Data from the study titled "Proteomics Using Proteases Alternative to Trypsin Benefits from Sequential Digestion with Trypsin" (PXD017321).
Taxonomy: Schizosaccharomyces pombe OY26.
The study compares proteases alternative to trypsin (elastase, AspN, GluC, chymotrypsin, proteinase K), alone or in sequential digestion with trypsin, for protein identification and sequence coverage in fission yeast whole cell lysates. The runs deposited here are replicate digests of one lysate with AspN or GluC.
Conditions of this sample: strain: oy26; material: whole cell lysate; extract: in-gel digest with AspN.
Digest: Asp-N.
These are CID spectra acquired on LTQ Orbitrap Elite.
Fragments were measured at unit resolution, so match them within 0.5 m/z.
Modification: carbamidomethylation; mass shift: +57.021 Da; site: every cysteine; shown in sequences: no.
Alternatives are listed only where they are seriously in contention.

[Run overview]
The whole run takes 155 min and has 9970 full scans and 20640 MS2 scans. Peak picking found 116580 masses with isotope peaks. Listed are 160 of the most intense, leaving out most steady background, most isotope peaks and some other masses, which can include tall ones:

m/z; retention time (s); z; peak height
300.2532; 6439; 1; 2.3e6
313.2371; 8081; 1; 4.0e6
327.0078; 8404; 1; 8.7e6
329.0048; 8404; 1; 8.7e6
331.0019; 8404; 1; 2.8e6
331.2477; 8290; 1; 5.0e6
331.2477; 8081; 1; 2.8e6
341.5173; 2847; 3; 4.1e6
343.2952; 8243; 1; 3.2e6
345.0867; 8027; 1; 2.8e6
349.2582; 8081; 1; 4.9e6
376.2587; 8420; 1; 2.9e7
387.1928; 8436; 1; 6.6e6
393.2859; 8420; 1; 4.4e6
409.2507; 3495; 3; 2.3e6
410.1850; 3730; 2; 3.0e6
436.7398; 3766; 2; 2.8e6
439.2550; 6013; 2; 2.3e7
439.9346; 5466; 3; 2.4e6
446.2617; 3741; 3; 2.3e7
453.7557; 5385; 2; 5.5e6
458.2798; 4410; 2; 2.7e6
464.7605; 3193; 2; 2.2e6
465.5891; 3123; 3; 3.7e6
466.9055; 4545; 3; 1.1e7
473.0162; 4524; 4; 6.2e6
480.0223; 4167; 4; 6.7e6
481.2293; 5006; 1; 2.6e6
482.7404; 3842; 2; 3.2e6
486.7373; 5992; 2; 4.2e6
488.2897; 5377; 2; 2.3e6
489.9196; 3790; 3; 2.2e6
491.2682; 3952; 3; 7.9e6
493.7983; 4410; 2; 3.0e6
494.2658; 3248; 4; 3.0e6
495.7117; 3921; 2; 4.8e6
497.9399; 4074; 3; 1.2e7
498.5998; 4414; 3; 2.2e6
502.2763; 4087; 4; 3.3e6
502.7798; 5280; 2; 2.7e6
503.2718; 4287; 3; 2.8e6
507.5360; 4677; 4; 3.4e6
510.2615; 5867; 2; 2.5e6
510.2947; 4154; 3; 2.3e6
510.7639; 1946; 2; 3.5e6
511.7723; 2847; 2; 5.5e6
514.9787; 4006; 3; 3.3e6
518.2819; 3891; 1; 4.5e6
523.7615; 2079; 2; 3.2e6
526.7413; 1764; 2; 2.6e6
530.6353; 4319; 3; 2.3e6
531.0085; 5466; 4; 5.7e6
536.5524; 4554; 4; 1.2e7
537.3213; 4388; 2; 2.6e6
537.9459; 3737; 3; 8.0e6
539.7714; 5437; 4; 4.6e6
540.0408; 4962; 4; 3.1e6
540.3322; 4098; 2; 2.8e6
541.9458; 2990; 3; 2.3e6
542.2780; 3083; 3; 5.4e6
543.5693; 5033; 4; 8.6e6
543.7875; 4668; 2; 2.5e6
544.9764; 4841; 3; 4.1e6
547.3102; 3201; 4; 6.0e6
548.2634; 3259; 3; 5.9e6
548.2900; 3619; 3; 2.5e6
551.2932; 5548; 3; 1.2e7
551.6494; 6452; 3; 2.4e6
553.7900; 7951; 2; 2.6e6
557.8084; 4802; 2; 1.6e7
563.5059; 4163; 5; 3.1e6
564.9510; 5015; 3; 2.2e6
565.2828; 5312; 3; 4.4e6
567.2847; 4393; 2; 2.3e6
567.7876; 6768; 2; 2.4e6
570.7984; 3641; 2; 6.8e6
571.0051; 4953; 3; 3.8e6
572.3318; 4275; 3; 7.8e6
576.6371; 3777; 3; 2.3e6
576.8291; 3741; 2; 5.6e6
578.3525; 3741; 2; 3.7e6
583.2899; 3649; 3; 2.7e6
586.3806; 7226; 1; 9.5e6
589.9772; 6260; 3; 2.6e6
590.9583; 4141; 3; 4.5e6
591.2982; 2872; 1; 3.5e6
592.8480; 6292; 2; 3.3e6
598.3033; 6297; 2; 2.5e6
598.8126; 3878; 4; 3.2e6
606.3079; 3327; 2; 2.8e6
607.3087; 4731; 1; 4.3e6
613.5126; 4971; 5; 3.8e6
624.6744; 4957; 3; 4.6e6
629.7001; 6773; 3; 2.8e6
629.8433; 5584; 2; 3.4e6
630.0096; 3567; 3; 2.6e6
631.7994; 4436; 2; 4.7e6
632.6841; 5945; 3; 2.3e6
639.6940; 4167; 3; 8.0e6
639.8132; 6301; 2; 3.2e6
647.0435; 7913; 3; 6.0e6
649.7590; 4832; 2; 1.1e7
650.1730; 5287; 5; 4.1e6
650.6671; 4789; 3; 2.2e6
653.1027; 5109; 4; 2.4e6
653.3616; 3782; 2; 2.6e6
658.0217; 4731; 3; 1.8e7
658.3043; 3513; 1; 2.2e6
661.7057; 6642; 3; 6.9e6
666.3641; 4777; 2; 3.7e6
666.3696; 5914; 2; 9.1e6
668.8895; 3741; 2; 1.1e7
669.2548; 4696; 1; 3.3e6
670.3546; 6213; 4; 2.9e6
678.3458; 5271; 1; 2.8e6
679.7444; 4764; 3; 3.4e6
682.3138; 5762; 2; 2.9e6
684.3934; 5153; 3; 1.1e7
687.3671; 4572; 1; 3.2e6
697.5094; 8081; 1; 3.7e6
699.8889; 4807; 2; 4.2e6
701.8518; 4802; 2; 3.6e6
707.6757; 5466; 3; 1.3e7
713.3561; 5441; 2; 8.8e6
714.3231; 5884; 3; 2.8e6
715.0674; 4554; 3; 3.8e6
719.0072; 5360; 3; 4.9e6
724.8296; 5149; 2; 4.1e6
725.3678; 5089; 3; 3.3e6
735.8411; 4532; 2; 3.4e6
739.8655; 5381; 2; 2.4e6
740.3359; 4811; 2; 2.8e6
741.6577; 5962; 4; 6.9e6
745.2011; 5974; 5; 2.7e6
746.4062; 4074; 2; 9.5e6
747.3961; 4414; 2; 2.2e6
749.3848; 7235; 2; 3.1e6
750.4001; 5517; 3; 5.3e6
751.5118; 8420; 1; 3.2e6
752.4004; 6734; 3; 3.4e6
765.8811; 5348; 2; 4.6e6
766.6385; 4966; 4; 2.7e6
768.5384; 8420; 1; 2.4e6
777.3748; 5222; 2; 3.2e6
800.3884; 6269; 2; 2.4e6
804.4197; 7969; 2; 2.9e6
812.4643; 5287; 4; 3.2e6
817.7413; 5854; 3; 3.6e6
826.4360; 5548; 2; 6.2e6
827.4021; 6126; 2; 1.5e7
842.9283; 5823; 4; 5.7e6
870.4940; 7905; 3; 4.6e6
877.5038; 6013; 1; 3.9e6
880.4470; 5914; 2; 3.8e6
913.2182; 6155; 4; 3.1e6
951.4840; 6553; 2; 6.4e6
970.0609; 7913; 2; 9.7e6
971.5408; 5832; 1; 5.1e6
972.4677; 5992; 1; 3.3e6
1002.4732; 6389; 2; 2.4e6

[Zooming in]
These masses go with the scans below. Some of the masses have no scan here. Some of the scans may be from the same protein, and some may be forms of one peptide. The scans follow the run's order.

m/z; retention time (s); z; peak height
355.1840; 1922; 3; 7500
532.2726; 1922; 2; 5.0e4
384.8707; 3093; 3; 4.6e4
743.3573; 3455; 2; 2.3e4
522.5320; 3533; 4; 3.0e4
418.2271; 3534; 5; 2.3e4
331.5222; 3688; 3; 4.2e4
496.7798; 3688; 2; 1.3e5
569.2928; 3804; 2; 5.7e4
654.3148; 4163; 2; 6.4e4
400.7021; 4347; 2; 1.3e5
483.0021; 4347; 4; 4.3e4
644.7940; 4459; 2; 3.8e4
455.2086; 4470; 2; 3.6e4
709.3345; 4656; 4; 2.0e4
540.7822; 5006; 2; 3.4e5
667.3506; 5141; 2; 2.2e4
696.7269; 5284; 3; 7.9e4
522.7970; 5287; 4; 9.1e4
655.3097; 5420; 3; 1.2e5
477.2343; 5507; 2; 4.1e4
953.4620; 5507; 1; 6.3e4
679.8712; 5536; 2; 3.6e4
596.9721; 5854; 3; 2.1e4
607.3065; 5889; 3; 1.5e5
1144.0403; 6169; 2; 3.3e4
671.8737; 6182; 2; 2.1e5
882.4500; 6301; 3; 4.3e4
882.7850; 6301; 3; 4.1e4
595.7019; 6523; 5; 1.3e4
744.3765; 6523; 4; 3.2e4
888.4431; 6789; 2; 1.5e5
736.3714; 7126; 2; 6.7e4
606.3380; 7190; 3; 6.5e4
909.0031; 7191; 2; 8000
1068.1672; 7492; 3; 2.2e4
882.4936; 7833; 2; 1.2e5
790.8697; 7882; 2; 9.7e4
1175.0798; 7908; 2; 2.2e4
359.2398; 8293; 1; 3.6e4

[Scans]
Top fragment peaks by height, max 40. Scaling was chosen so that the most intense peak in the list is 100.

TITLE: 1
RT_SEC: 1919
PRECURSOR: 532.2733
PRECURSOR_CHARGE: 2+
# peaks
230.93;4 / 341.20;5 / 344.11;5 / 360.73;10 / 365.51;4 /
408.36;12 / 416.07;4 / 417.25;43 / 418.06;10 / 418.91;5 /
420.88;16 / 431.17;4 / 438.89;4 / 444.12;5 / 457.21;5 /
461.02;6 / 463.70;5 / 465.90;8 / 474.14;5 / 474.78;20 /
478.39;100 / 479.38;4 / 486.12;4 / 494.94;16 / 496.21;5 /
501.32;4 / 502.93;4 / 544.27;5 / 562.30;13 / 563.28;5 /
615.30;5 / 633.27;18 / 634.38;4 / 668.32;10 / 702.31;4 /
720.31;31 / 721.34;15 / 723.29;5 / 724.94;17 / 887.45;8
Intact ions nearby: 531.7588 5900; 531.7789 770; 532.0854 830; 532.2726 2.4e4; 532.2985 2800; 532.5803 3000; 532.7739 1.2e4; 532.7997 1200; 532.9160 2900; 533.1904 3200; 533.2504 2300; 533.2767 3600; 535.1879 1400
Sequences that fit:
* DDLSATRKTG (confidence 0.99)
Protein: Uncharacterized helicase C694.02 (SPAC694.02, Q9P7T8)
Identified fragments: 230.93 is b2, 344.11 is b3, 360.73 is y7^2+, 408.36 is y8-H2O^2+, 417.25 is y8^2+, 431.17 is b4, 474.14 is a5, 474.78 is y9^2+, 494.94 is b9^2+, 544.27 is y5-H2O, 562.30 is y5, 563.28 is y5 iso1, 615.30 is y6-H2O, 633.27 is y6, 634.38 is y6 iso1, 702.31 is y7-H2O, 720.31 is y7, 721.34 is y7 iso1, 887.45 is b8

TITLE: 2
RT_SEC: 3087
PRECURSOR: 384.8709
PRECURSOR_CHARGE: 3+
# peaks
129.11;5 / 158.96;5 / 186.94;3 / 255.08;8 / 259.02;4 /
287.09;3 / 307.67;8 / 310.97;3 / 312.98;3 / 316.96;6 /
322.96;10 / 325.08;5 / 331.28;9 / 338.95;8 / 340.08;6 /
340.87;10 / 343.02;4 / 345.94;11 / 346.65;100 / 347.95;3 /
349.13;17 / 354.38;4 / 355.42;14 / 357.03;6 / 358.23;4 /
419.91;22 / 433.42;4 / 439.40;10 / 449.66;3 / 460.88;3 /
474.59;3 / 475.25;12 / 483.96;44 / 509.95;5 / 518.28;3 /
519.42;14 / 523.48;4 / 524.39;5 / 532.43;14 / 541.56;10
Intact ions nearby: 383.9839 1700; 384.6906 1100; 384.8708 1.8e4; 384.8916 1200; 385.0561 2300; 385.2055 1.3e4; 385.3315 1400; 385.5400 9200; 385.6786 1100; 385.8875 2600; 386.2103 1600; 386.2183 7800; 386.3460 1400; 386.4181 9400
Sequences that fit:
* DAKFRKMWA (confidence 0.99)
Protein: Uncharacterized helicase C694.02 (SPAC694.02, Q9P7T8)
Identified fragments: 186.94 is b2, 322.96 is y7^3+, 346.65 is y5^2+ or y8^3+, 355.42 is b8^3+, 419.91 is y6^2+, 439.40 is b7^2+, 483.96 is y7^2+, 519.42 is y8^2+, 532.43 is b8^2+

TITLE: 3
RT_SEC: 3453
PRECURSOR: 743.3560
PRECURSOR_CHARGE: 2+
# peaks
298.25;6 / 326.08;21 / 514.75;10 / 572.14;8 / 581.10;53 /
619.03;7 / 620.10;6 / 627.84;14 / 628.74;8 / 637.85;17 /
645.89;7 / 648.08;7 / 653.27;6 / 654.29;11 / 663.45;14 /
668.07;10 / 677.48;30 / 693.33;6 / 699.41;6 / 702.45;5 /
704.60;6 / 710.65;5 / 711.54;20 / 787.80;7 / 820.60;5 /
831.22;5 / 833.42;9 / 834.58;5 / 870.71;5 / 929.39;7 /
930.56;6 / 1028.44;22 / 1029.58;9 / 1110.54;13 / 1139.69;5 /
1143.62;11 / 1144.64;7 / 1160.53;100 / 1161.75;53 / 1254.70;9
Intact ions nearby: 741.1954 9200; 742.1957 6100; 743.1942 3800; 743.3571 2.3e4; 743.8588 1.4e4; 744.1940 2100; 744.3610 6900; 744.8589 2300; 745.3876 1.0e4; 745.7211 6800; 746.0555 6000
Sequences that fit:
* DPIPTEGKTAEDVN (confidence 0.99)
Protein: Uncharacterized acyltransferase C1851.02 (SPAC1851.02, Q9US20)
Identified fragments: 298.25 is a3, 326.08 is b3, 581.10 is y11^2+, 627.84 is b12^2+, 648.08 is y6, 653.27 is b6, 677.48 is b13^2+, 693.33 is b7-NH3, 820.60 is b8-H2O, 833.42 is y8, 834.58 is y8 iso1, 1139.69 is b11, 1143.62 is y11-NH3, 1144.64 is y11-NH3 iso1, 1160.53 is y11, 1254.70 is b12

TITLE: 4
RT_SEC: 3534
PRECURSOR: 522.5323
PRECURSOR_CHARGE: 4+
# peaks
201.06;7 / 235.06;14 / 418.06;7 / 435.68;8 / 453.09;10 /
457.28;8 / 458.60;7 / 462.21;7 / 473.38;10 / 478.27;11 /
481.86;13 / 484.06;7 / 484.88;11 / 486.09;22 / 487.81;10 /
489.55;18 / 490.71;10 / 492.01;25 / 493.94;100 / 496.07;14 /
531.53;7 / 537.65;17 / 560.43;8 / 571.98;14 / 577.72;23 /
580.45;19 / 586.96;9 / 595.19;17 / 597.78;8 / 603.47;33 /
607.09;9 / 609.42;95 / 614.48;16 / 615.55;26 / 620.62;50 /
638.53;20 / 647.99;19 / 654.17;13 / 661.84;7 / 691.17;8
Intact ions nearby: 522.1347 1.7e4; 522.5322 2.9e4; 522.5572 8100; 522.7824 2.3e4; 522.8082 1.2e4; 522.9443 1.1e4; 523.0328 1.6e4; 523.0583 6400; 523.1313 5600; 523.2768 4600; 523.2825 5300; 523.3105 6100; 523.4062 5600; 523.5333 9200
Sequences that fit:
* DFSKLRINDKTMTSKRF (confidence 0.90)
Protein: Uncharacterized helicase C694.02 (SPAC694.02, Q9P7T8)
Identified fragments: 478.27 is b4, 487.81 is b8^2+, 537.65 is y13^3+ or y4, 580.45 is y14^3+, 609.42 is b10^2+ or y15^3+, 614.48 is y10^2+, 638.53 is y5

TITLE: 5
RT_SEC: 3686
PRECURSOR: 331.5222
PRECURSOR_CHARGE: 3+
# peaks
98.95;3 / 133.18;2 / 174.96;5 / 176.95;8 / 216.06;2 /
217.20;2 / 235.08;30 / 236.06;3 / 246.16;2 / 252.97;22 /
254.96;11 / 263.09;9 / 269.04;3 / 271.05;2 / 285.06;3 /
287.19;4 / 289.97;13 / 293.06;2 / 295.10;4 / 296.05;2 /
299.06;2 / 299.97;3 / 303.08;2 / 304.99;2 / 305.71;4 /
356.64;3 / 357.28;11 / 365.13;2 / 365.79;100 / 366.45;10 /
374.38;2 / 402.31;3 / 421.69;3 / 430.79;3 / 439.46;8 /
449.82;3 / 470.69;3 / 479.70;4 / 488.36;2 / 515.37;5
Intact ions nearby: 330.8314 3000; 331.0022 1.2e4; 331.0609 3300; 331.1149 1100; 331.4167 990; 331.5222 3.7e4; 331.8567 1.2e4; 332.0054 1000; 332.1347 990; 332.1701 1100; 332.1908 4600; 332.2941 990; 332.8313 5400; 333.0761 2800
Sequences that fit:
* DFSKLRIN (confidence 0.99)
Protein: Uncharacterized helicase C694.02 (SPAC694.02, Q9P7T8)
Identified fragments: 133.18 is y1, 235.08 is a2, 246.16 is y2, 263.09 is b2, 365.79 is y6^2+, 402.31 is y3, 439.46 is y7^2+, 515.37 is y4

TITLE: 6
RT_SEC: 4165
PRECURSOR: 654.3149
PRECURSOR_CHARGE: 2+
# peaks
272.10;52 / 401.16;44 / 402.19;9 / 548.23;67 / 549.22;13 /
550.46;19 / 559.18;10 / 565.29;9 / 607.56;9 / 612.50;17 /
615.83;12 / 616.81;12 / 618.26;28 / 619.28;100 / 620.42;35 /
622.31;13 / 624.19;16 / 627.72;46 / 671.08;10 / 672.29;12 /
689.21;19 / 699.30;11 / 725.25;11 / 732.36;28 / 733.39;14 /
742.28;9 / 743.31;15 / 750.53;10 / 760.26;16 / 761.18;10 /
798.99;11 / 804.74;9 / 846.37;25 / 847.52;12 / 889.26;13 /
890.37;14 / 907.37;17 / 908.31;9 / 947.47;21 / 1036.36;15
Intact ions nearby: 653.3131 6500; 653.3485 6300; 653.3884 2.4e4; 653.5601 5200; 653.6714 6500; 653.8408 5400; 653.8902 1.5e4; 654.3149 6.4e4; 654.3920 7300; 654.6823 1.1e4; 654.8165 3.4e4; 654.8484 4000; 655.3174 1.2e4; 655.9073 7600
Sequences that fit:
* DGSTTNLAFEPR (confidence 0.99)
Protein: Uncharacterized helicase C694.02 (SPAC694.02, Q9P7T8)
Identified fragments: 272.10 is y2, 401.16 is y3, 402.19 is y3 iso1, 548.23 is y4, 549.22 is y4 iso1, 559.18 is b6-NH3, 619.28 is y5, 620.42 is y5 iso1, 672.29 is b7-NH3, 689.21 is b7, 732.36 is y6, 733.39 is y6 iso1, 742.28 is b8-H2O, 743.31 is b8-NH3, 760.26 is b8, 761.18 is b8 iso1, 846.37 is y7, 847.52 is y7 iso1, 889.26 is b9-H2O, 890.37 is b9-NH3, 907.37 is b9, 908.31 is b9 iso1, 947.47 is y8, 1036.36 is b10

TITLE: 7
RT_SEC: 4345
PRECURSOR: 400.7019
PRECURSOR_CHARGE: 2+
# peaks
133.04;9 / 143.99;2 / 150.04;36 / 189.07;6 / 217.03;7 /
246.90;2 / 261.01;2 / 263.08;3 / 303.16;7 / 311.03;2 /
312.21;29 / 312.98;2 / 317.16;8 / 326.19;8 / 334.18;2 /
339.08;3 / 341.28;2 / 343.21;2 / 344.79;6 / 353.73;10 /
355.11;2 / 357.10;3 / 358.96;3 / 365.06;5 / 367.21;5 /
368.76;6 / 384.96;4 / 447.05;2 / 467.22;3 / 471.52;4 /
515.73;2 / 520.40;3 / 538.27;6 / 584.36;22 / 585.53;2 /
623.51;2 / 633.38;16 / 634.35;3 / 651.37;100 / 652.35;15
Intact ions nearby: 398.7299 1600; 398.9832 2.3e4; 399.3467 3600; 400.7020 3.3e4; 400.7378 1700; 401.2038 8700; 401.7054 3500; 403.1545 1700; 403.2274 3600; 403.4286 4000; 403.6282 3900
Sequences that fit:
* DTIHALM (confidence 0.99)
Protein: Uncharacterized helicase C694.02 (SPAC694.02, Q9P7T8)
Identified fragments: 133.04 is y1-NH3, 150.04 is y1, 189.07 is a2, 217.03 is b2, 263.08 is y2, 312.21 is b3-H2O, 317.16 is y3-NH3 or b6-H2O^2+, 334.18 is y3, 343.21 is y6^2+, 467.22 is b4, 538.27 is b5, 584.36 is y5, 585.53 is y5 iso1, 633.38 is b6-H2O, 634.35 is b6-H2O iso1, 651.37 is b6, 652.35 is b6 iso1

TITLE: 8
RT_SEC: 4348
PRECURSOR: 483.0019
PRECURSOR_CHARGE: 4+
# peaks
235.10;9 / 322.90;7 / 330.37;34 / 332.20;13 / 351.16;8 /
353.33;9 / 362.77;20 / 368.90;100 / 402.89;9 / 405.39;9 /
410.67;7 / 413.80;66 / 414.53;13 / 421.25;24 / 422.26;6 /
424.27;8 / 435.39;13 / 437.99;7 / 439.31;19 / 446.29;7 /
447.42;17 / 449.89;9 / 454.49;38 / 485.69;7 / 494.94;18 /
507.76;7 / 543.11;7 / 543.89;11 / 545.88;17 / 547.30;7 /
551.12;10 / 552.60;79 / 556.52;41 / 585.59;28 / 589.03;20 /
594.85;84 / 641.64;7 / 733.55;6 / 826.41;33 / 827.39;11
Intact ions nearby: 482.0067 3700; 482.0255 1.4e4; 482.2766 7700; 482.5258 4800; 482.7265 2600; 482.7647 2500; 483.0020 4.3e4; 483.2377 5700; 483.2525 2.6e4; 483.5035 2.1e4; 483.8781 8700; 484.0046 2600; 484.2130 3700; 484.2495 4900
Sequences that fit:
* DFKISRKLDPDRYFE (confidence 0.99)
Protein: Uncharacterized helicase C694.02 (SPAC694.02, Q9P7T8)
Identified fragments: 235.10 is a2, 330.37 is b8^3+, 368.90 is b9^3+, 413.80 is y6^2+, 439.31 is b11^3+, 494.94 is b8^2+, 545.88 is b13^3+, 552.60 is b9^2+, 556.52 is y13^3+, 594.85 is b14^3+, 826.41 is y6, 827.39 is y6 iso1

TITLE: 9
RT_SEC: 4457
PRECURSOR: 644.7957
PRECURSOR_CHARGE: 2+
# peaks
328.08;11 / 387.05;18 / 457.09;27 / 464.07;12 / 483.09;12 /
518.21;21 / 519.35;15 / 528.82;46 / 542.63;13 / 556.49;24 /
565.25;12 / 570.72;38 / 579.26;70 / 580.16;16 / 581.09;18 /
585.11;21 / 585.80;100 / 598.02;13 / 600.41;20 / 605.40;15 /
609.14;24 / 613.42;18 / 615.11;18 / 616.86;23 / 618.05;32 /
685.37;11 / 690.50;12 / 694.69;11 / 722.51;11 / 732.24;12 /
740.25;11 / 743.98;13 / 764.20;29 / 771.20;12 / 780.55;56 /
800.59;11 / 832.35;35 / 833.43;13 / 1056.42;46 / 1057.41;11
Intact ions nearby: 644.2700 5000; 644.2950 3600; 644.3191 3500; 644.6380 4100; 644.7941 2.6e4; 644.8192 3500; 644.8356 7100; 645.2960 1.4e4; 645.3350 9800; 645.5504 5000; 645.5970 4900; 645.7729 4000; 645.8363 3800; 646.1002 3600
Sequences that fit:
* DPDEWQRETL (confidence 0.90)
Protein: Uncharacterized helicase C694.02 (SPAC694.02, Q9P7T8)
Identified fragments: 328.08 is b3, 457.09 is b4, 518.21 is y4, 528.82 is b8^2+, 579.26 is b9^2+, 771.20 is b6, 832.35 is y6, 833.43 is y6 iso1, 1056.42 is b8, 1057.41 is b8 iso1

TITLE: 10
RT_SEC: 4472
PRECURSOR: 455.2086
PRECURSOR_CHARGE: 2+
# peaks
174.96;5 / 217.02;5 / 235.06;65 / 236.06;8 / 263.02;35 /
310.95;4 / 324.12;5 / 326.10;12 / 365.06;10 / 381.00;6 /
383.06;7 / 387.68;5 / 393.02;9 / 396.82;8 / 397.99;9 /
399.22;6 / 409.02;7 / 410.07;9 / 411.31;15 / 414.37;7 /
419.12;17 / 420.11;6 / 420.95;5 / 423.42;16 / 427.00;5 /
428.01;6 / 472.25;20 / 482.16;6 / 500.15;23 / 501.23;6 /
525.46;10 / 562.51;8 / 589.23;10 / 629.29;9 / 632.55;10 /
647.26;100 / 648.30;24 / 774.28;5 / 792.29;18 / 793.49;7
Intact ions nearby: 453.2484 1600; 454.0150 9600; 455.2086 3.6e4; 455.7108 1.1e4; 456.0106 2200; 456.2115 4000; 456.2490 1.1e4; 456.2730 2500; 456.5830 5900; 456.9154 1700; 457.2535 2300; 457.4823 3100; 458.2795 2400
Sequences that fit:
* DFFTHGSV (confidence 0.99)
Protein: Uncharacterized helicase C694.02 (SPAC694.02, Q9P7T8)
Identified fragments: 235.06 is a2, 263.02 is b2, 324.12 is y6^2+, 396.82 is b7^2+, 410.07 is b3, 482.16 is y5-H2O, 500.15 is y5, 501.23 is y5 iso1, 629.29 is y6-H2O, 647.26 is y6, 774.28 is b7-H2O, 792.29 is b7, 793.49 is b7 iso1

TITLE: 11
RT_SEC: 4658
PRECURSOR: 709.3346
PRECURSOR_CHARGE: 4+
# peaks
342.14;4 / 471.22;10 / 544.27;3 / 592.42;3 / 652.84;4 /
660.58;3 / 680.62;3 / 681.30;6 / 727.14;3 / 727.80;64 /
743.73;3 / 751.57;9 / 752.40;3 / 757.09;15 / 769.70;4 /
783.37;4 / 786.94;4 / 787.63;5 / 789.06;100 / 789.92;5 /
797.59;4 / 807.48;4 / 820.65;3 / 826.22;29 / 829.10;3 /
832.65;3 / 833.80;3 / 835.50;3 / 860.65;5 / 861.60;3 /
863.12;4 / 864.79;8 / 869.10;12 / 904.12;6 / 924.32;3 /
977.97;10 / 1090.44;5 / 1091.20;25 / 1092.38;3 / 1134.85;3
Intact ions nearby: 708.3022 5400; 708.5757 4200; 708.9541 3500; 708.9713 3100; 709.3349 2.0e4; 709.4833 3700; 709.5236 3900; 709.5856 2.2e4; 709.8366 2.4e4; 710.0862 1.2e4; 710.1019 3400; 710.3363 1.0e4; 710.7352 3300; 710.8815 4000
Sequences that fit:
* DPEEPSPEFSFAGAKSTYGKEELYR (confidence 0.90)
Protein: Uncharacterized helicase C694.02 (SPAC694.02, Q9P7T8)
Identified fragments: 342.14 is b3, 471.22 is b4, 727.80 is y19^3+, 751.57 is y13^2+, 789.06 is y21^3+, 826.22 is y22-NH3^3+ or y22-H2O^3+, 860.65 is y15^2+, 869.10 is y23-H2O^3+ or y23-NH3^3+, 904.12 is y16^2+, 977.97 is y17^2+, 1090.44 is y19^2+

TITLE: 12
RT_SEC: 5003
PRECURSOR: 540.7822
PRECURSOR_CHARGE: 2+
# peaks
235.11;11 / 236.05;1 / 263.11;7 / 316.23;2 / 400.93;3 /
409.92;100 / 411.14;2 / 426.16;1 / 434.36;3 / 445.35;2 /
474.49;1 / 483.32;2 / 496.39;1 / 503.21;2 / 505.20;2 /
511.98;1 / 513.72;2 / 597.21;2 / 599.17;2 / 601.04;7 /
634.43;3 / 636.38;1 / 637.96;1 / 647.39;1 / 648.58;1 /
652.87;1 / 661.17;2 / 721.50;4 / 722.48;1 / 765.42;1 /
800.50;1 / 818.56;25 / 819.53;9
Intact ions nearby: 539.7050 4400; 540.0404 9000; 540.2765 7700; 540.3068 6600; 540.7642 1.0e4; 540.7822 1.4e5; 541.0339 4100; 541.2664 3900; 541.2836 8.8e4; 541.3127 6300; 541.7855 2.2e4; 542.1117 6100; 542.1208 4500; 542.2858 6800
Sequences that fit:
* DFPSLSSISK (confidence 0.99)
Protein: Uncharacterized helicase C694.02 (SPAC694.02, Q9P7T8)
Identified fragments: 235.11 is a2, 263.11 is b2, 400.93 is y8-H2O^2+, 409.92 is y8^2+, 434.36 is y4, 634.43 is y6, 721.50 is y7, 722.48 is y7 iso1, 818.56 is y8, 819.53 is y8 iso1

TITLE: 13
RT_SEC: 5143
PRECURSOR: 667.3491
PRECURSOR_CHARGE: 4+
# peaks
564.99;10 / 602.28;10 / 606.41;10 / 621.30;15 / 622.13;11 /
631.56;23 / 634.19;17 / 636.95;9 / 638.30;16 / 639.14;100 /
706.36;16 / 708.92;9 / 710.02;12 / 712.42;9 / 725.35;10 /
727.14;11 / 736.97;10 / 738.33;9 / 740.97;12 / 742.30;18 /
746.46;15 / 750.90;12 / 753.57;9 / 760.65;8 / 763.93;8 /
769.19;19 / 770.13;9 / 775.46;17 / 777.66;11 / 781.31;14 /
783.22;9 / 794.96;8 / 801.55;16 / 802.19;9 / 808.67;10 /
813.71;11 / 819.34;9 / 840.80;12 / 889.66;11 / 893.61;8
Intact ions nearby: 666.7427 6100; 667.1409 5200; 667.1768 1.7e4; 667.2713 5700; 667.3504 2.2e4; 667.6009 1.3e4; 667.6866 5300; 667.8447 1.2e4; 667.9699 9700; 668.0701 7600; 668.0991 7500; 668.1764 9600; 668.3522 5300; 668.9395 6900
Sequences that fit: no confident match

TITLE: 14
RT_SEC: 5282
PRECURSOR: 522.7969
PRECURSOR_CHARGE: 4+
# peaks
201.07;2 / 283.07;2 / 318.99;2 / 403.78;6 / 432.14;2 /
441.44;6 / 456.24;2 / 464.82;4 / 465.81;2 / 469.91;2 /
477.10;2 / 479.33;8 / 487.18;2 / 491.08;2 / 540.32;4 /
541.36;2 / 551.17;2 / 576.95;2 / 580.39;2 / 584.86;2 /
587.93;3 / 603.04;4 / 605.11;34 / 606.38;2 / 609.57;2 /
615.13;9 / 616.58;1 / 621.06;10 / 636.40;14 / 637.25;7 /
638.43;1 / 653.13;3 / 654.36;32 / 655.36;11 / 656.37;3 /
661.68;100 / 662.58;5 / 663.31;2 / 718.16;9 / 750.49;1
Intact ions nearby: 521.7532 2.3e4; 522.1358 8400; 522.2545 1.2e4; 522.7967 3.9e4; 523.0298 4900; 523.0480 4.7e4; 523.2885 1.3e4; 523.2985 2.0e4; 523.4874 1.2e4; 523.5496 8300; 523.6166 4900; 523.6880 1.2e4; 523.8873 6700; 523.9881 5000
Sequences that fit:
* DLNLRAGRLAQLLNTRTY (confidence 0.90)
Protein: Uncharacterized helicase C694.02 (SPAC694.02, Q9P7T8)
Identified fragments: 283.07 is y2, 479.33 is b13^3+, 587.93 is y10-H2O^2+, 605.11 is b11^2+, 615.13 is y16-H2O^3+ or y16-NH3^3+, 621.06 is y16^3+, 636.40 is y5-H2O or b17^3+, 654.36 is y5, 655.36 is y5 iso1, 661.68 is b12^2+, 718.16 is b13^2+

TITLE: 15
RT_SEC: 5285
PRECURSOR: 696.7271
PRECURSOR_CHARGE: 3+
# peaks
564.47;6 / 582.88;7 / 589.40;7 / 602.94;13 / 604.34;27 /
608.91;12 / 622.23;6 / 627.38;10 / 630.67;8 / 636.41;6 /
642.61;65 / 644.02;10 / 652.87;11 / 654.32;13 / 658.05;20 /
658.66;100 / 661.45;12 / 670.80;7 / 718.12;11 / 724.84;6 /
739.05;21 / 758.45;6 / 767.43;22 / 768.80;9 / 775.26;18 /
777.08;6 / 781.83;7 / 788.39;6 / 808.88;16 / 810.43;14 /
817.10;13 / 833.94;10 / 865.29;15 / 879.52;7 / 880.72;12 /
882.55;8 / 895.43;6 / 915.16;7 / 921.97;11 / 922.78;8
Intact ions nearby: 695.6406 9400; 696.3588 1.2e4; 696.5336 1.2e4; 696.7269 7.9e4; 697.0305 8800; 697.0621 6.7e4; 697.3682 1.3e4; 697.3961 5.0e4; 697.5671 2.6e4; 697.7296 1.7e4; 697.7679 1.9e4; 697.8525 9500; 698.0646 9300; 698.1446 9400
The same neutral mass as scan 14, in a different charge state and at about the same time. The peaks in common include scan 14's b12^2+, b13^2+ and y5.
Sequences that fit:
* DLNLRAGRLAQLLNTRTY (confidence 0.90)
Protein: Uncharacterized helicase C694.02 (SPAC694.02, Q9P7T8)
Identified fragments: 654.32 is y5, 658.66 is y17^3+, 661.45 is b12^2+, 718.12 is b13^2+, 739.05 is y13^2+, 767.43 is y6, 775.26 is b14^2+, 879.52 is b8-NH3

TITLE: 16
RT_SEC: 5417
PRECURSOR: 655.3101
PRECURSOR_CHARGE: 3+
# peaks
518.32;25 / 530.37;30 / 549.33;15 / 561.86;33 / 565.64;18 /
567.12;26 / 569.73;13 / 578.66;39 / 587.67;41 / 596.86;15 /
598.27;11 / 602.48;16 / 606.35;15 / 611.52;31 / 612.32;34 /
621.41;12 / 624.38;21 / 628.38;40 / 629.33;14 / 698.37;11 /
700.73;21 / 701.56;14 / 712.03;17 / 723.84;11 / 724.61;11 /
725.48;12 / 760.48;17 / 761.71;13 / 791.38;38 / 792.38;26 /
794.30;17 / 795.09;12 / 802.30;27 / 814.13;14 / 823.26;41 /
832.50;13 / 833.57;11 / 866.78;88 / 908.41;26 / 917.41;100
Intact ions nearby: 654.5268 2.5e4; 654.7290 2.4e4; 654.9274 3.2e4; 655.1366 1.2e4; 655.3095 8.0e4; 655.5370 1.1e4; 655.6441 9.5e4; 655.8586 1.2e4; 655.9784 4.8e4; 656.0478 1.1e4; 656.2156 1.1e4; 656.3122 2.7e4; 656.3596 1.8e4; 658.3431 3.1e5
Against scan 9, this peptide measures about 675.33 Da heavier. The peaks in common include scan 9's y4 and y6. Moved by the same mass, divided by the ion's charge: that scan's b8^2+ to 866.78 (b14^2+ here), b9^2+ to 917.41 (b15^2+ here).
Sequences that fit:
* DSRVAFDPDEWQRETL (confidence 0.90)
Protein: Uncharacterized helicase C694.02 (SPAC694.02, Q9P7T8)
Identified fragments: 518.32 is y4, 587.67 is y9^2+, 723.84 is b12^2+, 791.38 is b7, 832.50 is y6, 866.78 is b14^2+, 917.41 is b15^2+

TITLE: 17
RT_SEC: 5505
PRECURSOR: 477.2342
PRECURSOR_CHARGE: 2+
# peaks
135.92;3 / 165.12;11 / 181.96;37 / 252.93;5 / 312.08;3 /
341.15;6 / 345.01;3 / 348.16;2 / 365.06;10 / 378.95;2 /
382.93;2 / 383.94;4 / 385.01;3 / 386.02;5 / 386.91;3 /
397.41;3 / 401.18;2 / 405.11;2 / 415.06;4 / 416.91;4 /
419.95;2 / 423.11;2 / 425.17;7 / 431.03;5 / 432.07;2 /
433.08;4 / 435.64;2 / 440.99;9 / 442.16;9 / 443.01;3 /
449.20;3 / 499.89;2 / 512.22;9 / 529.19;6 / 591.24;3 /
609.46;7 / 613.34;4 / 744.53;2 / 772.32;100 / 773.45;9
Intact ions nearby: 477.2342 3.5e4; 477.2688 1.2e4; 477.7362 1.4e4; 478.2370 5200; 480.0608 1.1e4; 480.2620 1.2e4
Sequences that fit:
* DPVISPYY (confidence 0.99)
Protein: Uncharacterized helicase C694.02 (SPAC694.02, Q9P7T8)
Identified fragments: 135.92 is imm(Y), 181.96 is y1, 312.08 is b3, 345.01 is y2, 425.17 is b4, 442.16 is y3, 443.01 is y3 iso1, 512.22 is b5, 529.19 is y4, 591.24 is b6-H2O, 772.32 is b7, 773.45 is b7 iso1

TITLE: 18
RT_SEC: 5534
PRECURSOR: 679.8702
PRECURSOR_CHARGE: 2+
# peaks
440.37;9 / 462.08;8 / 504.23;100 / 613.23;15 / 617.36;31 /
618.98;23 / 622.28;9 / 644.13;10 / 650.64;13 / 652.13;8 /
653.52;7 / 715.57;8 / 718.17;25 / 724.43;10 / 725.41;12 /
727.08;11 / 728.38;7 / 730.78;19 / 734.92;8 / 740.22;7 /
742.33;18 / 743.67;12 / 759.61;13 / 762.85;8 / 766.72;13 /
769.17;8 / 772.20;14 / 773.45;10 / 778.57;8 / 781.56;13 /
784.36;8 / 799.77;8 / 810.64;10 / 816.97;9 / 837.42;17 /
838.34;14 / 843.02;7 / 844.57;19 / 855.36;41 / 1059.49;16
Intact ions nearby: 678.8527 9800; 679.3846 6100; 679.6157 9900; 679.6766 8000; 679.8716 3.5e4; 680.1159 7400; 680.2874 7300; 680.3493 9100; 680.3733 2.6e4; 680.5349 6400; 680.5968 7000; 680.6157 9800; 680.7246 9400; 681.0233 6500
Sequences that fit:
* DAISQNLLPM[+15.9949]LK (confidence 0.99)
Protein: Uncharacterized helicase C694.02 (SPAC694.02, Q9P7T8)
Identified fragments: 504.23 is y4, 617.36 is y5, 622.28 is y11^2+, 724.43 is b7-H2O, 725.41 is b7-NH3, 742.33 is b7, 837.42 is b8-H2O, 844.57 is y7, 855.36 is b8, 1059.49 is y9

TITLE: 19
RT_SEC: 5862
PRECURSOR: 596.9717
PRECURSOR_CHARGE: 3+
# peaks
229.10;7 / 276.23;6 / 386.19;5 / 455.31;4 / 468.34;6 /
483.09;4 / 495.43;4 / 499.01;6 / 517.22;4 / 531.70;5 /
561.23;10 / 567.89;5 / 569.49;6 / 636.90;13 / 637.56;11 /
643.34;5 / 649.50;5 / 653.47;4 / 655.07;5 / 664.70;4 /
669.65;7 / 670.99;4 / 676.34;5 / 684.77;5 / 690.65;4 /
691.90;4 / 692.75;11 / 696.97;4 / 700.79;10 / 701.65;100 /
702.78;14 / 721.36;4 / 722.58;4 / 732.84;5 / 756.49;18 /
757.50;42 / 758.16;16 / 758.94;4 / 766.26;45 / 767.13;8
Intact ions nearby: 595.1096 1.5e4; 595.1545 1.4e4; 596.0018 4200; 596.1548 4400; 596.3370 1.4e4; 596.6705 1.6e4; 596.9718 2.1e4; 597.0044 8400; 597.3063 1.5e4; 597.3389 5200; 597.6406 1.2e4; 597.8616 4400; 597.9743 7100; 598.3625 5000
Sequences that fit:
* DCLQLYYAMKLVSKG (confidence 0.85)
Protein: Uncharacterized helicase C694.02 (SPAC694.02, Q9P7T8)
Identified fragments: 276.23 is b2, 517.22 is b4, 636.90 is y11^2+, 700.79 is y12^2+ or b11^2+, 757.50 is y13^2+

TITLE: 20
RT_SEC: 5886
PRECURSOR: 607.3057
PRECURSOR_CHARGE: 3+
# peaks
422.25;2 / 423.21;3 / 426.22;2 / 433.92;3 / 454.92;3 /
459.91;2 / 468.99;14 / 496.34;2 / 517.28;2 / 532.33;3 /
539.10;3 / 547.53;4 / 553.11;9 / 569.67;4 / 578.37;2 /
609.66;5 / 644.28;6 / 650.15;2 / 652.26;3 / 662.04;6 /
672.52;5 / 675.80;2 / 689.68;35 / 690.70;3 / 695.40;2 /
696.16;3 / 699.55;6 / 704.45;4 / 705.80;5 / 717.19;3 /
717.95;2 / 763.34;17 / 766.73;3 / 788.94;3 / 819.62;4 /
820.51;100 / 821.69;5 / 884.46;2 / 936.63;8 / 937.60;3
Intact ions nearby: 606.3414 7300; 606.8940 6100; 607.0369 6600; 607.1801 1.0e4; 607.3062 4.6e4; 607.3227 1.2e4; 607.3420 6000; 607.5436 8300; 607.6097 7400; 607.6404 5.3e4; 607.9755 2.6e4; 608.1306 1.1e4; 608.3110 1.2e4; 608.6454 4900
Sequences that fit:
* DLHSKELLPAICFNY (confidence 0.99)
Protein: Uncharacterized helicase C694.02 (SPAC694.02, Q9P7T8)
Identified fragments: 468.99 is b8^2+, 553.11 is b10^2+, 689.68 is b12^2+, 763.34 is b13^2+, 884.46 is y7, 936.63 is b8, 937.60 is b8 iso1

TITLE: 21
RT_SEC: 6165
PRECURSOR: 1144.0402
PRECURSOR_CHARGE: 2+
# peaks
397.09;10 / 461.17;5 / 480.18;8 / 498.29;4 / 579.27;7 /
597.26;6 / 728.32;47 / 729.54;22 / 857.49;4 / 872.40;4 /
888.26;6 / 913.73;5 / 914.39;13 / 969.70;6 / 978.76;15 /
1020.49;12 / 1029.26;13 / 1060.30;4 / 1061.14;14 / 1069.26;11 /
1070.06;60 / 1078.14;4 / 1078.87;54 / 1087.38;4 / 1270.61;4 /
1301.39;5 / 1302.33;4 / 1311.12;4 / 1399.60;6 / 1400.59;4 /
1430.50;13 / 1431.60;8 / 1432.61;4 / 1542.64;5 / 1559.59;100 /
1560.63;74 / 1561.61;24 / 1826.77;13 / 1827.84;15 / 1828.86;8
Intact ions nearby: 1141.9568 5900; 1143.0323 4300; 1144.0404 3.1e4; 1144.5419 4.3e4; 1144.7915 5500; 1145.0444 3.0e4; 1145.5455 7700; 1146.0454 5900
Sequences that fit:
* DTEEWNLEQREEPGIETVL (confidence 0.99)
Protein: Uncharacterized helicase C694.02 (SPAC694.02, Q9P7T8)
Identified fragments: 461.17 is y4, 728.32 is y7, 857.49 is y8, 888.26 is b7, 914.39 is b15^2+, 978.76 is b16^2+, 1029.26 is b17^2+, 1078.87 is b18^2+, 1270.61 is y11, 1301.39 is b10, 1302.33 is b10 iso1, 1399.60 is y12, 1400.59 is y12 iso1, 1430.50 is b11, 1431.60 is b11 iso1, 1542.64 is b12-NH3, 1559.59 is b12, 1560.63 is b12 iso1, 1826.77 is b15, 1827.84 is b15 iso1

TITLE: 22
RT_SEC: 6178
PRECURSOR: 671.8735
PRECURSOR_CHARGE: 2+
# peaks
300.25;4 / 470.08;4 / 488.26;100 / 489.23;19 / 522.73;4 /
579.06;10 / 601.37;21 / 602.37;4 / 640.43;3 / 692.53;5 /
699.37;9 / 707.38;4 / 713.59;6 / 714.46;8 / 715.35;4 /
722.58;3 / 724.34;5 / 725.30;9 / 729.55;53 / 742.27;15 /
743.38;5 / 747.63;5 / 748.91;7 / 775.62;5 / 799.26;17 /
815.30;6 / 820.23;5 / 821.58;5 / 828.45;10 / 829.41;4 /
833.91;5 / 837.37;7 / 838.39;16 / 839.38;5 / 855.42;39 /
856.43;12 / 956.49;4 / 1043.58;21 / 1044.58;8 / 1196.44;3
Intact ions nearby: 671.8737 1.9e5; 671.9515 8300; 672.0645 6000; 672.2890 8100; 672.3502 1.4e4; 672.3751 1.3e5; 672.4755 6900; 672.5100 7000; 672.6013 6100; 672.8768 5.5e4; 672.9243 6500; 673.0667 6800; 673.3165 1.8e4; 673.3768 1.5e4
Compared with scan 18, the neutral mass is about 15.99 Da lighter. Recurring here: scan 18's b7 and b8. Shifted by that mass: that scan's y4 to 488.26, y5 to 601.37, y7 to 828.45, y9 to 1043.58.
Sequences that fit:
* DAISQNLLPMLK (confidence 0.99)
Protein: Uncharacterized helicase C694.02 (SPAC694.02, Q9P7T8)
Identified fragments: 300.25 is b3, 488.26 is y4, 489.23 is y4 iso1, 579.06 is y10^2+, 601.37 is y5, 602.37 is y5 iso1, 714.46 is y6, 715.35 is y6 iso1, 724.34 is b7-H2O, 725.30 is b7-NH3, 742.27 is b7, 743.38 is b7 iso1, 828.45 is y7, 829.41 is y7 iso1, 837.37 is b8-H2O, 838.39 is b8-NH3, 839.38 is b8-NH3 iso1, 855.42 is b8, 856.43 is b8 iso1, 956.49 is y8, 1043.58 is y9, 1044.58 is y9 iso1

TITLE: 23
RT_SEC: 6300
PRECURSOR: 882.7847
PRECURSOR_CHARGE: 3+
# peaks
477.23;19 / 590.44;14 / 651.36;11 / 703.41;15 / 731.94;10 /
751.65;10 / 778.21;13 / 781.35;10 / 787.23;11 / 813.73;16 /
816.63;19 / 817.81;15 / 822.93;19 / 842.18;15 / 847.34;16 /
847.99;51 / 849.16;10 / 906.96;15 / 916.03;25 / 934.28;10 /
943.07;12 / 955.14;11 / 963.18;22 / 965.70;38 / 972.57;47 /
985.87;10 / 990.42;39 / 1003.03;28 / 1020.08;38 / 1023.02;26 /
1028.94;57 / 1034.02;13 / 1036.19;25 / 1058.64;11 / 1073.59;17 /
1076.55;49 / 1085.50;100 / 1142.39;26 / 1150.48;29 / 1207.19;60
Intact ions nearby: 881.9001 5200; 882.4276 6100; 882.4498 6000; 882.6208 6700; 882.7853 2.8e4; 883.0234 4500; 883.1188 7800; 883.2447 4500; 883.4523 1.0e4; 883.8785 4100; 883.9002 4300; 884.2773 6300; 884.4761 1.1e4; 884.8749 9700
Sequences that fit:
* DACPSN[+0.9840]ASRIQTLSAAWLLLNEKS (confidence 0.65)
* DACPSNASRIQ[+0.9840]TLSAAWLLLNEKS (confidence 0.25)
Protein: Uncharacterized helicase C694.02 (SPAC694.02, Q9P7T8)
Identified fragments (top candidate): 477.23 is y4, 590.44 is y5, 703.41 is y6, 816.63 is y7, 822.93 is b16^2+, 847.99 is b23^3+, 916.03 is b17^2+, 965.70 is y17^2+, 972.57 is b18^2+, 1020.08 is b19-H2O^2+, 1028.94 is b19^2+, 1058.64 is y19^2+, 1073.59 is b10 or y9, 1076.55 is b20-H2O^2+, 1085.50 is b20^2+, 1207.19 is b22^2+

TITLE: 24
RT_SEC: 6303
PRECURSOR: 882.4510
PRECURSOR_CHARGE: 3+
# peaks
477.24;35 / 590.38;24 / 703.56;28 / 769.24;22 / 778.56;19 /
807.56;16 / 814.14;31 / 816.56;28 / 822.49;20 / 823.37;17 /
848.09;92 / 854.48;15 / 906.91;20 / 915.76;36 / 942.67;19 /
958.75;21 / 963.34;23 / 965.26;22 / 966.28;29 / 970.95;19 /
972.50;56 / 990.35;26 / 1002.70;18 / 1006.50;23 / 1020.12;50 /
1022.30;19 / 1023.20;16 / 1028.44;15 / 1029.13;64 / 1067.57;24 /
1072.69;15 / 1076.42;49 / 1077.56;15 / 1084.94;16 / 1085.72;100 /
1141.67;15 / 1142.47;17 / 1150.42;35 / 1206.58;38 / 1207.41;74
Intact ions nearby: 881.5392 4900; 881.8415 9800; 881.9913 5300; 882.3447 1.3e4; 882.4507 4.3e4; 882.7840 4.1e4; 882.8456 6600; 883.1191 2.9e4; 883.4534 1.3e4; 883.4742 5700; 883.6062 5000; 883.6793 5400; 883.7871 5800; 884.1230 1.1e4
Sequences that fit:
* DACPSNASRIQTLSAAWLLLNEKS (confidence 0.90)
Protein: Uncharacterized helicase C694.02 (SPAC694.02, Q9P7T8)
Identified fragments: 477.24 is y4, 590.38 is y5, 703.56 is y6, 816.56 is y7, 822.49 is b16^2+, 915.76 is b17^2+, 1002.70 is y8, 1028.44 is b19^2+, 1072.69 is b10, 1084.94 is b20^2+, 1142.47 is b21^2+, 1150.42 is y21^2+, 1206.58 is b22^2+

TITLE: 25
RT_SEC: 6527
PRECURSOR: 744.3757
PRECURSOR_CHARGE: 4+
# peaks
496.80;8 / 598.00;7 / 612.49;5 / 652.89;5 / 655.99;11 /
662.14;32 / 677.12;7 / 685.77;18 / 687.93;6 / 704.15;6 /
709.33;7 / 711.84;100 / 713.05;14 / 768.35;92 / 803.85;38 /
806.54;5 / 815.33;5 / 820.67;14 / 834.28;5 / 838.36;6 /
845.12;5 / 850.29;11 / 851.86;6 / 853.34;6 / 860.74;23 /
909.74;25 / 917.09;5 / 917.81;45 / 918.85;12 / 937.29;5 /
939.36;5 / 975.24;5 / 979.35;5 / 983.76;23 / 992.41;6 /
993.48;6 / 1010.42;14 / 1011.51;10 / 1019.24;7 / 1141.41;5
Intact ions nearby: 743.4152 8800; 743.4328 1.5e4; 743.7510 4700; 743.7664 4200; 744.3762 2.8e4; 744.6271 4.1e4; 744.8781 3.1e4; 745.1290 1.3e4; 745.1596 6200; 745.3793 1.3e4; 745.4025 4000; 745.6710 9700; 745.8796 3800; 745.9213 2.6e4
Sequences that fit:
* DLLHETETAMNNALVEIDDYGKVKKQ (confidence 0.90)
Protein: Uncharacterized acyltransferase C1851.02 (SPAC1851.02, Q9US20)
Identified fragments: 655.99 is y17^3+, 662.14 is y11^2+, 685.77 is b12^2+, 709.33 is b6, 711.84 is b13-H2O^2+ or y12^2+, 768.35 is y13^2+ or b14-H2O^2+, 803.85 is y14^2+, 838.36 is b7, 850.29 is y7, 860.74 is y15^2+, 917.81 is y16^2+, 939.36 is b8, 992.41 is b9-H2O, 1010.42 is b9, 1011.51 is b9 iso1, 1141.41 is b10

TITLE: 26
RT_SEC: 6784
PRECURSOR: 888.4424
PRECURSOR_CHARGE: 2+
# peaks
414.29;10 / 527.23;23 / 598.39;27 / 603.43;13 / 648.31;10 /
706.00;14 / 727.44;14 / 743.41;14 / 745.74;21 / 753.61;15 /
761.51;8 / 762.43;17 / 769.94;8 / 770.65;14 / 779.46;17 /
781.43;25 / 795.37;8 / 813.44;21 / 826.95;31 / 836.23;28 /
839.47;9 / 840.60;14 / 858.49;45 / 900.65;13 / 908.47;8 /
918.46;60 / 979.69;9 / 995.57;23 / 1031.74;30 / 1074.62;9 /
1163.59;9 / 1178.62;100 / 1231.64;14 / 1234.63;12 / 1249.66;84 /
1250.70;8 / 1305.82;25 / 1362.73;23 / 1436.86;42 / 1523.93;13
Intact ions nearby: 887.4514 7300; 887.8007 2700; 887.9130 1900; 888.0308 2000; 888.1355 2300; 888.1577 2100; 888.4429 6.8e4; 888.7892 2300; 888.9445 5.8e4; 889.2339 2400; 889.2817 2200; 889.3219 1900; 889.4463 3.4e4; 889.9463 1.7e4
Sequences that fit:
* DLGQIAFIHPAAAMSFS (confidence 0.99)
Protein: Uncharacterized helicase C694.02 (SPAC694.02, Q9P7T8)
Identified fragments: 414.29 is b4, 527.23 is b5, 598.39 is b6, 727.44 is b7-H2O, 762.43 is b15^2+, 781.43 is y8, 826.95 is b16-H2O^2+, 840.60 is b8-H2O, 858.49 is b8, 918.46 is y9, 995.57 is b9, 1031.74 is y10, 1074.62 is b10-H2O, 1163.59 is b11, 1178.62 is y11, 1231.64 is y12-H2O, 1234.63 is b12, 1249.66 is y12, 1250.70 is y12 iso1, 1305.82 is b13, 1362.73 is y13, 1436.86 is b14, 1523.93 is b15

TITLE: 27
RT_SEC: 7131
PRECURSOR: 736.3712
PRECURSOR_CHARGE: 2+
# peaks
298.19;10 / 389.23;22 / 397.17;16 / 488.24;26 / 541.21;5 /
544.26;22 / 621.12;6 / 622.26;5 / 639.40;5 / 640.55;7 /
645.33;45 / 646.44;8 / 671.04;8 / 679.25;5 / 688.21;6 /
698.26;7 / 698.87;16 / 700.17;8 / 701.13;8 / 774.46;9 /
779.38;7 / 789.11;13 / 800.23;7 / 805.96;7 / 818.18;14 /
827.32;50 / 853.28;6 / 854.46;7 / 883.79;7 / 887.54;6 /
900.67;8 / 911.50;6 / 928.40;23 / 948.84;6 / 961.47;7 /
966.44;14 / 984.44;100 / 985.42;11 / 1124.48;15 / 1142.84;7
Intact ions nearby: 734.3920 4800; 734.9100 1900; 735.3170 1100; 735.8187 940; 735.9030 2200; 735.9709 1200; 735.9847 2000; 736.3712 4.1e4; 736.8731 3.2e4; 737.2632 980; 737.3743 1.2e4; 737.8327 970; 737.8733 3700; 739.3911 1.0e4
Sequences that fit:
* DLCVPIETPVSEI (confidence 0.99)
Protein: Uncharacterized helicase C694.02 (SPAC694.02, Q9P7T8)
Identified fragments: 389.23 is b3, 488.24 is b4, 544.26 is y5, 645.33 is y6, 646.44 is y6 iso1, 698.26 is b6, 774.46 is y7, 827.32 is b7, 887.54 is y8, 928.40 is b8, 966.44 is y9-H2O, 984.44 is y9, 985.42 is y9 iso1, 1124.48 is b10

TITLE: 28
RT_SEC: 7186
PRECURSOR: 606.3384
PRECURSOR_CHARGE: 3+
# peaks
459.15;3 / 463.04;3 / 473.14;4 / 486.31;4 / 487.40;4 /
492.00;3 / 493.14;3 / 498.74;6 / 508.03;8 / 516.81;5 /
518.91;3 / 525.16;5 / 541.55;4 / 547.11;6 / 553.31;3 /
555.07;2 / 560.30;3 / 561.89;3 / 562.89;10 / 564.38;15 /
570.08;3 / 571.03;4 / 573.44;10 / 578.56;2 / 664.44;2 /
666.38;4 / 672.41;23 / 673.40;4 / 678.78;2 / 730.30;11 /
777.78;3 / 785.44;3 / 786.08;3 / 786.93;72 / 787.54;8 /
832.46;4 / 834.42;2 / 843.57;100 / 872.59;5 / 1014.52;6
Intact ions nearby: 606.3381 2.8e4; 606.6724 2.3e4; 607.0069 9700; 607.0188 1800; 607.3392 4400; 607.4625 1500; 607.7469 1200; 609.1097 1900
Sequences that fit:
* DICRESALSLWKLIL (confidence 0.99)
Protein: Uncharacterized helicase C694.02 (SPAC694.02, Q9P7T8)
Identified fragments: 486.31 is y4, 516.81 is b9^2+, 562.89 is b14^3+, 564.38 is b10-H2O^2+, 573.44 is b10^2+, 666.38 is b11^2+, 672.41 is y5, 673.40 is y5 iso1, 730.30 is b12^2+, 785.44 is y6, 786.93 is b13^2+, 832.46 is b7, 843.57 is b14^2+, 872.59 is y7

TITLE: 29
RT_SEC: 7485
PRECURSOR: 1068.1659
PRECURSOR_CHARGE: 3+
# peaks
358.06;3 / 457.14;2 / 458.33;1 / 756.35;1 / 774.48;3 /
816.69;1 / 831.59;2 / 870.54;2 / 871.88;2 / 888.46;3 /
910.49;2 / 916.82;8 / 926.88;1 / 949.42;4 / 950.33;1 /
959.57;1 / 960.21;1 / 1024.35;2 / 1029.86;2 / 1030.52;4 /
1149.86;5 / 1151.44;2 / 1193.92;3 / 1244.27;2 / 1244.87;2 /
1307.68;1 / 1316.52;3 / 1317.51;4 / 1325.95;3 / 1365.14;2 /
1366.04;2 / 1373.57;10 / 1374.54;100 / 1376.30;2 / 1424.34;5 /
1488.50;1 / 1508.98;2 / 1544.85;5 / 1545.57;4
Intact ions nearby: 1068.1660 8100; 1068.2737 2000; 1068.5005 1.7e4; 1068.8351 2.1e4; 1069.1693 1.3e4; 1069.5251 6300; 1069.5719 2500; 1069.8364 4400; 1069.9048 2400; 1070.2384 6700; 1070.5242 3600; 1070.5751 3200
Sequences that fit:
* DLEVPYTSPTFQLLHFGEYMERSMGSAP (confidence 0.60)
Protein: Uncharacterized helicase C694.02 (SPAC694.02, Q9P7T8), if the peptide is right
Identified fragments: 358.06 is b3, 457.14 is b4, 949.42 is y25^3+, 1149.86 is y20^2+, 1373.57 is y24^2+

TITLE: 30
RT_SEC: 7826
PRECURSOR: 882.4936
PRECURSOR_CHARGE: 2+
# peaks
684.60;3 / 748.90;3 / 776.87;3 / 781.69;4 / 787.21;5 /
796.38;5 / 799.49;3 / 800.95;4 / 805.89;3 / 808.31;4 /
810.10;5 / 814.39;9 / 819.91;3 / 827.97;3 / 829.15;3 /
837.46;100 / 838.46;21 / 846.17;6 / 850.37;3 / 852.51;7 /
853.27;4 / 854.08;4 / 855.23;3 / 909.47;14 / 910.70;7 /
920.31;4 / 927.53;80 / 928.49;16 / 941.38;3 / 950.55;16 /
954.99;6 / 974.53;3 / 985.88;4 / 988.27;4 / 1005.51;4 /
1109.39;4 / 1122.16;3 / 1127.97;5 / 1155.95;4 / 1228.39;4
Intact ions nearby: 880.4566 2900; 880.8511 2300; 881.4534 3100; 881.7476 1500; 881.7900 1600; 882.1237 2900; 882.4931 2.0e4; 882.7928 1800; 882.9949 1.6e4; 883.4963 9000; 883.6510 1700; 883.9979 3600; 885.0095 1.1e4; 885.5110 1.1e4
Sequences that fit:
* DLAQSTVVLPPLPTEIA (confidence 0.60)
Protein: Uncharacterized helicase C694.02 (SPAC694.02, Q9P7T8), if the peptide is right
Identified fragments: 796.38 is b8-H2O, 814.39 is b8, 837.46 is y8, 838.46 is y8 iso1, 909.47 is b9-H2O, 927.53 is b9, 928.49 is b9 iso1, 950.55 is y9

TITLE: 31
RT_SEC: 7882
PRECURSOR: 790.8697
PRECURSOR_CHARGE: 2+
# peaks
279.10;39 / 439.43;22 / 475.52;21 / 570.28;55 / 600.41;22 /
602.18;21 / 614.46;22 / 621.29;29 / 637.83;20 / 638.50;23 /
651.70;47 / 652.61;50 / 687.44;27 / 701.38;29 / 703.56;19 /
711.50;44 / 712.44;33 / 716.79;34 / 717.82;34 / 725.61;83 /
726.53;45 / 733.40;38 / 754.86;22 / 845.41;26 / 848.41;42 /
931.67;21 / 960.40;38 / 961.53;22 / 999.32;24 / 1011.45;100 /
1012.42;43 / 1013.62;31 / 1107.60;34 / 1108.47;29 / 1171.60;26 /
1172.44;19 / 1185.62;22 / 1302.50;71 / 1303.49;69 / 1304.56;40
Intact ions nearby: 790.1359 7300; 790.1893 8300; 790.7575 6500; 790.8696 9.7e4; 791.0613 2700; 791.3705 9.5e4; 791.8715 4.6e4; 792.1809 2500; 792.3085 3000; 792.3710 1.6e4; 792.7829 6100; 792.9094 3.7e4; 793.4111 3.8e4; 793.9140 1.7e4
Sequences that fit:
* DMNLFKVYCMFL (confidence 0.99)
Protein: Uncharacterized helicase C694.02 (SPAC694.02, Q9P7T8)
Identified fragments: 279.10 is y2, 570.28 is y4, 621.29 is b5, 733.40 is y5 or y11^2+, 848.41 is b7, 960.40 is y7, 961.53 is y7 iso1, 1011.45 is b8, 1012.42 is b8 iso1, 1107.60 is y8, 1108.47 is y8 iso1, 1171.60 is b9, 1172.44 is b9 iso1, 1302.50 is b10, 1303.49 is b10 iso1

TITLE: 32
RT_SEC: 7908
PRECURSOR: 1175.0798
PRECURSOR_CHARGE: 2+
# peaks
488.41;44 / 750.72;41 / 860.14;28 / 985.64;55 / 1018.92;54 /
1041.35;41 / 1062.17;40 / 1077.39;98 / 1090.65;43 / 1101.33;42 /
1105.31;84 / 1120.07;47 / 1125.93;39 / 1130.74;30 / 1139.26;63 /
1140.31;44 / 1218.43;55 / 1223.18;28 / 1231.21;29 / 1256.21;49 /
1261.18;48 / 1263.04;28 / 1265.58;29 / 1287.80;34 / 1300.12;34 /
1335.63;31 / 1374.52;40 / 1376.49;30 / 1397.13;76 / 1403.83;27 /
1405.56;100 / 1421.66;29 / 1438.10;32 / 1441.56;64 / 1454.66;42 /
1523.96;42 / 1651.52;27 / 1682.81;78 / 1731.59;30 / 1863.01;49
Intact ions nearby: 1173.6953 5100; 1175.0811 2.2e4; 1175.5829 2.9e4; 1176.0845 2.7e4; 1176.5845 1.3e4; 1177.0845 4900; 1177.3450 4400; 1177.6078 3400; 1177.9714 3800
Sequences that fit:
* DLCVPIETPVSEIDISLTAYN (confidence 0.45)
* PSIHGGSGGRGVSVSSARFVSSSSS (confidence 0.20)
Protein: Uncharacterized helicase C694.02 (SPAC694.02, Q9P7T8), if the peptide is right
Identified fragments (top candidate): 488.41 is b4, 1403.83 is y13-H2O, 1421.66 is y13, 1651.52 is y15

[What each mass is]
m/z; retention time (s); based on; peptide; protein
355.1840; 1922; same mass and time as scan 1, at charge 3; DDLSATRKTG; SPAC694.02
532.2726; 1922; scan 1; DDLSATRKTG; SPAC694.02
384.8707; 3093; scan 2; DAKFRKMWA; SPAC694.02
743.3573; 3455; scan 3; DPIPTEGKTAEDVN; SPAC1851.02
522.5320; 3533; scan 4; DFSKLRINDKTMTSKRF; SPAC694.02
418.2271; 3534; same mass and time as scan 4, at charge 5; DFSKLRINDKTMTSKRF; SPAC694.02
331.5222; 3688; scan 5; DFSKLRIN; SPAC694.02
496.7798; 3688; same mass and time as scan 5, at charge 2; DFSKLRIN; SPAC694.02
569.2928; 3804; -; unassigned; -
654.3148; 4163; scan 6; DGSTTNLAFEPR; SPAC694.02
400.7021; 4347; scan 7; DTIHALM; SPAC694.02
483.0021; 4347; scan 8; DFKISRKLDPDRYFE; SPAC694.02
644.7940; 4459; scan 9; DPDEWQRETL; SPAC694.02
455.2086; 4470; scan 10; DFFTHGSV; SPAC694.02
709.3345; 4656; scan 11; DPEEPSPEFSFAGAKSTYGKEELYR; SPAC694.02
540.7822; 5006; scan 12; DFPSLSSISK; SPAC694.02
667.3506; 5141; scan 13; unassigned; -
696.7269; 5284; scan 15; DLNLRAGRLAQLLNTRTY; SPAC694.02
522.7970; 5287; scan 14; DLNLRAGRLAQLLNTRTY; SPAC694.02
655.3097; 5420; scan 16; DSRVAFDPDEWQRETL; SPAC694.02
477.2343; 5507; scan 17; DPVISPYY; SPAC694.02
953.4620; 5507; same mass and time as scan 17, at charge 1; DPVISPYY; SPAC694.02
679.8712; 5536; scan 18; DAISQNLLPM[+15.9949]LK; SPAC694.02
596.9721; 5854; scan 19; DCLQLYYAMKLVSKG; SPAC694.02
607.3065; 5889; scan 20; DLHSKELLPAICFNY; SPAC694.02
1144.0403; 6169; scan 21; DTEEWNLEQREEPGIETVL; SPAC694.02
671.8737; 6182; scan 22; DAISQNLLPMLK; SPAC694.02
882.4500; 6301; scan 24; DACPSNASRIQTLSAAWLLLNEKS; SPAC694.02
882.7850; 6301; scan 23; DACPSN[+0.9840]ASRIQTLSAAWLLLNEKS (uncertain); SPAC694.02
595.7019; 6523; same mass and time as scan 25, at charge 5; DLLHETETAMNNALVEIDDYGKVKKQ; SPAC1851.02
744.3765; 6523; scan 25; DLLHETETAMNNALVEIDDYGKVKKQ; SPAC1851.02
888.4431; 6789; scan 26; DLGQIAFIHPAAAMSFS; SPAC694.02
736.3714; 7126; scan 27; DLCVPIETPVSEI; SPAC694.02
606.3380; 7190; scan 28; DICRESALSLWKLIL; SPAC694.02
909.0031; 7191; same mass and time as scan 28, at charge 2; DICRESALSLWKLIL; SPAC694.02
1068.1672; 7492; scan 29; DLEVPYTSPTFQLLHFGEYMERSMGSAP (uncertain); SPAC694.02, if the peptide is right
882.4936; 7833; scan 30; DLAQSTVVLPPLPTEIA (uncertain); SPAC694.02, if the peptide is right
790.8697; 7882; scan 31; DMNLFKVYCMFL; SPAC694.02
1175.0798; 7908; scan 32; DLCVPIETPVSEIDISLTAYN (only a guess); SPAC694.02, if the peptide is right
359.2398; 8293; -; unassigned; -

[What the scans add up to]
- Scans 1, 2, 4, 5, 6, 7, 8, 9, 10, 11, 12, 14, 15, 16, 17, 18, 19, 20, 21, 22, 23, 24, 26, 27, 28 and 31: 23 peptides of Uncharacterized helicase C694.02 (SPAC694.02, Q9P7T8). These scans cover residues 235-258, 346-360, 371-393, 402-455, 585-602, 729-744, 948-1006, 1072-1098, 1178-1202, 1351-1357, 1592-1599, 1691-1702 and 1709-1717 of its 1717 residues. Scans 29, 30 and 32 may belong here too.
- Scans 3 and 25: 2 peptides of Uncharacterized acyltransferase C1851.02 (SPAC1851.02, Q9US20). These scans cover residues 240-279 of its 279 residues.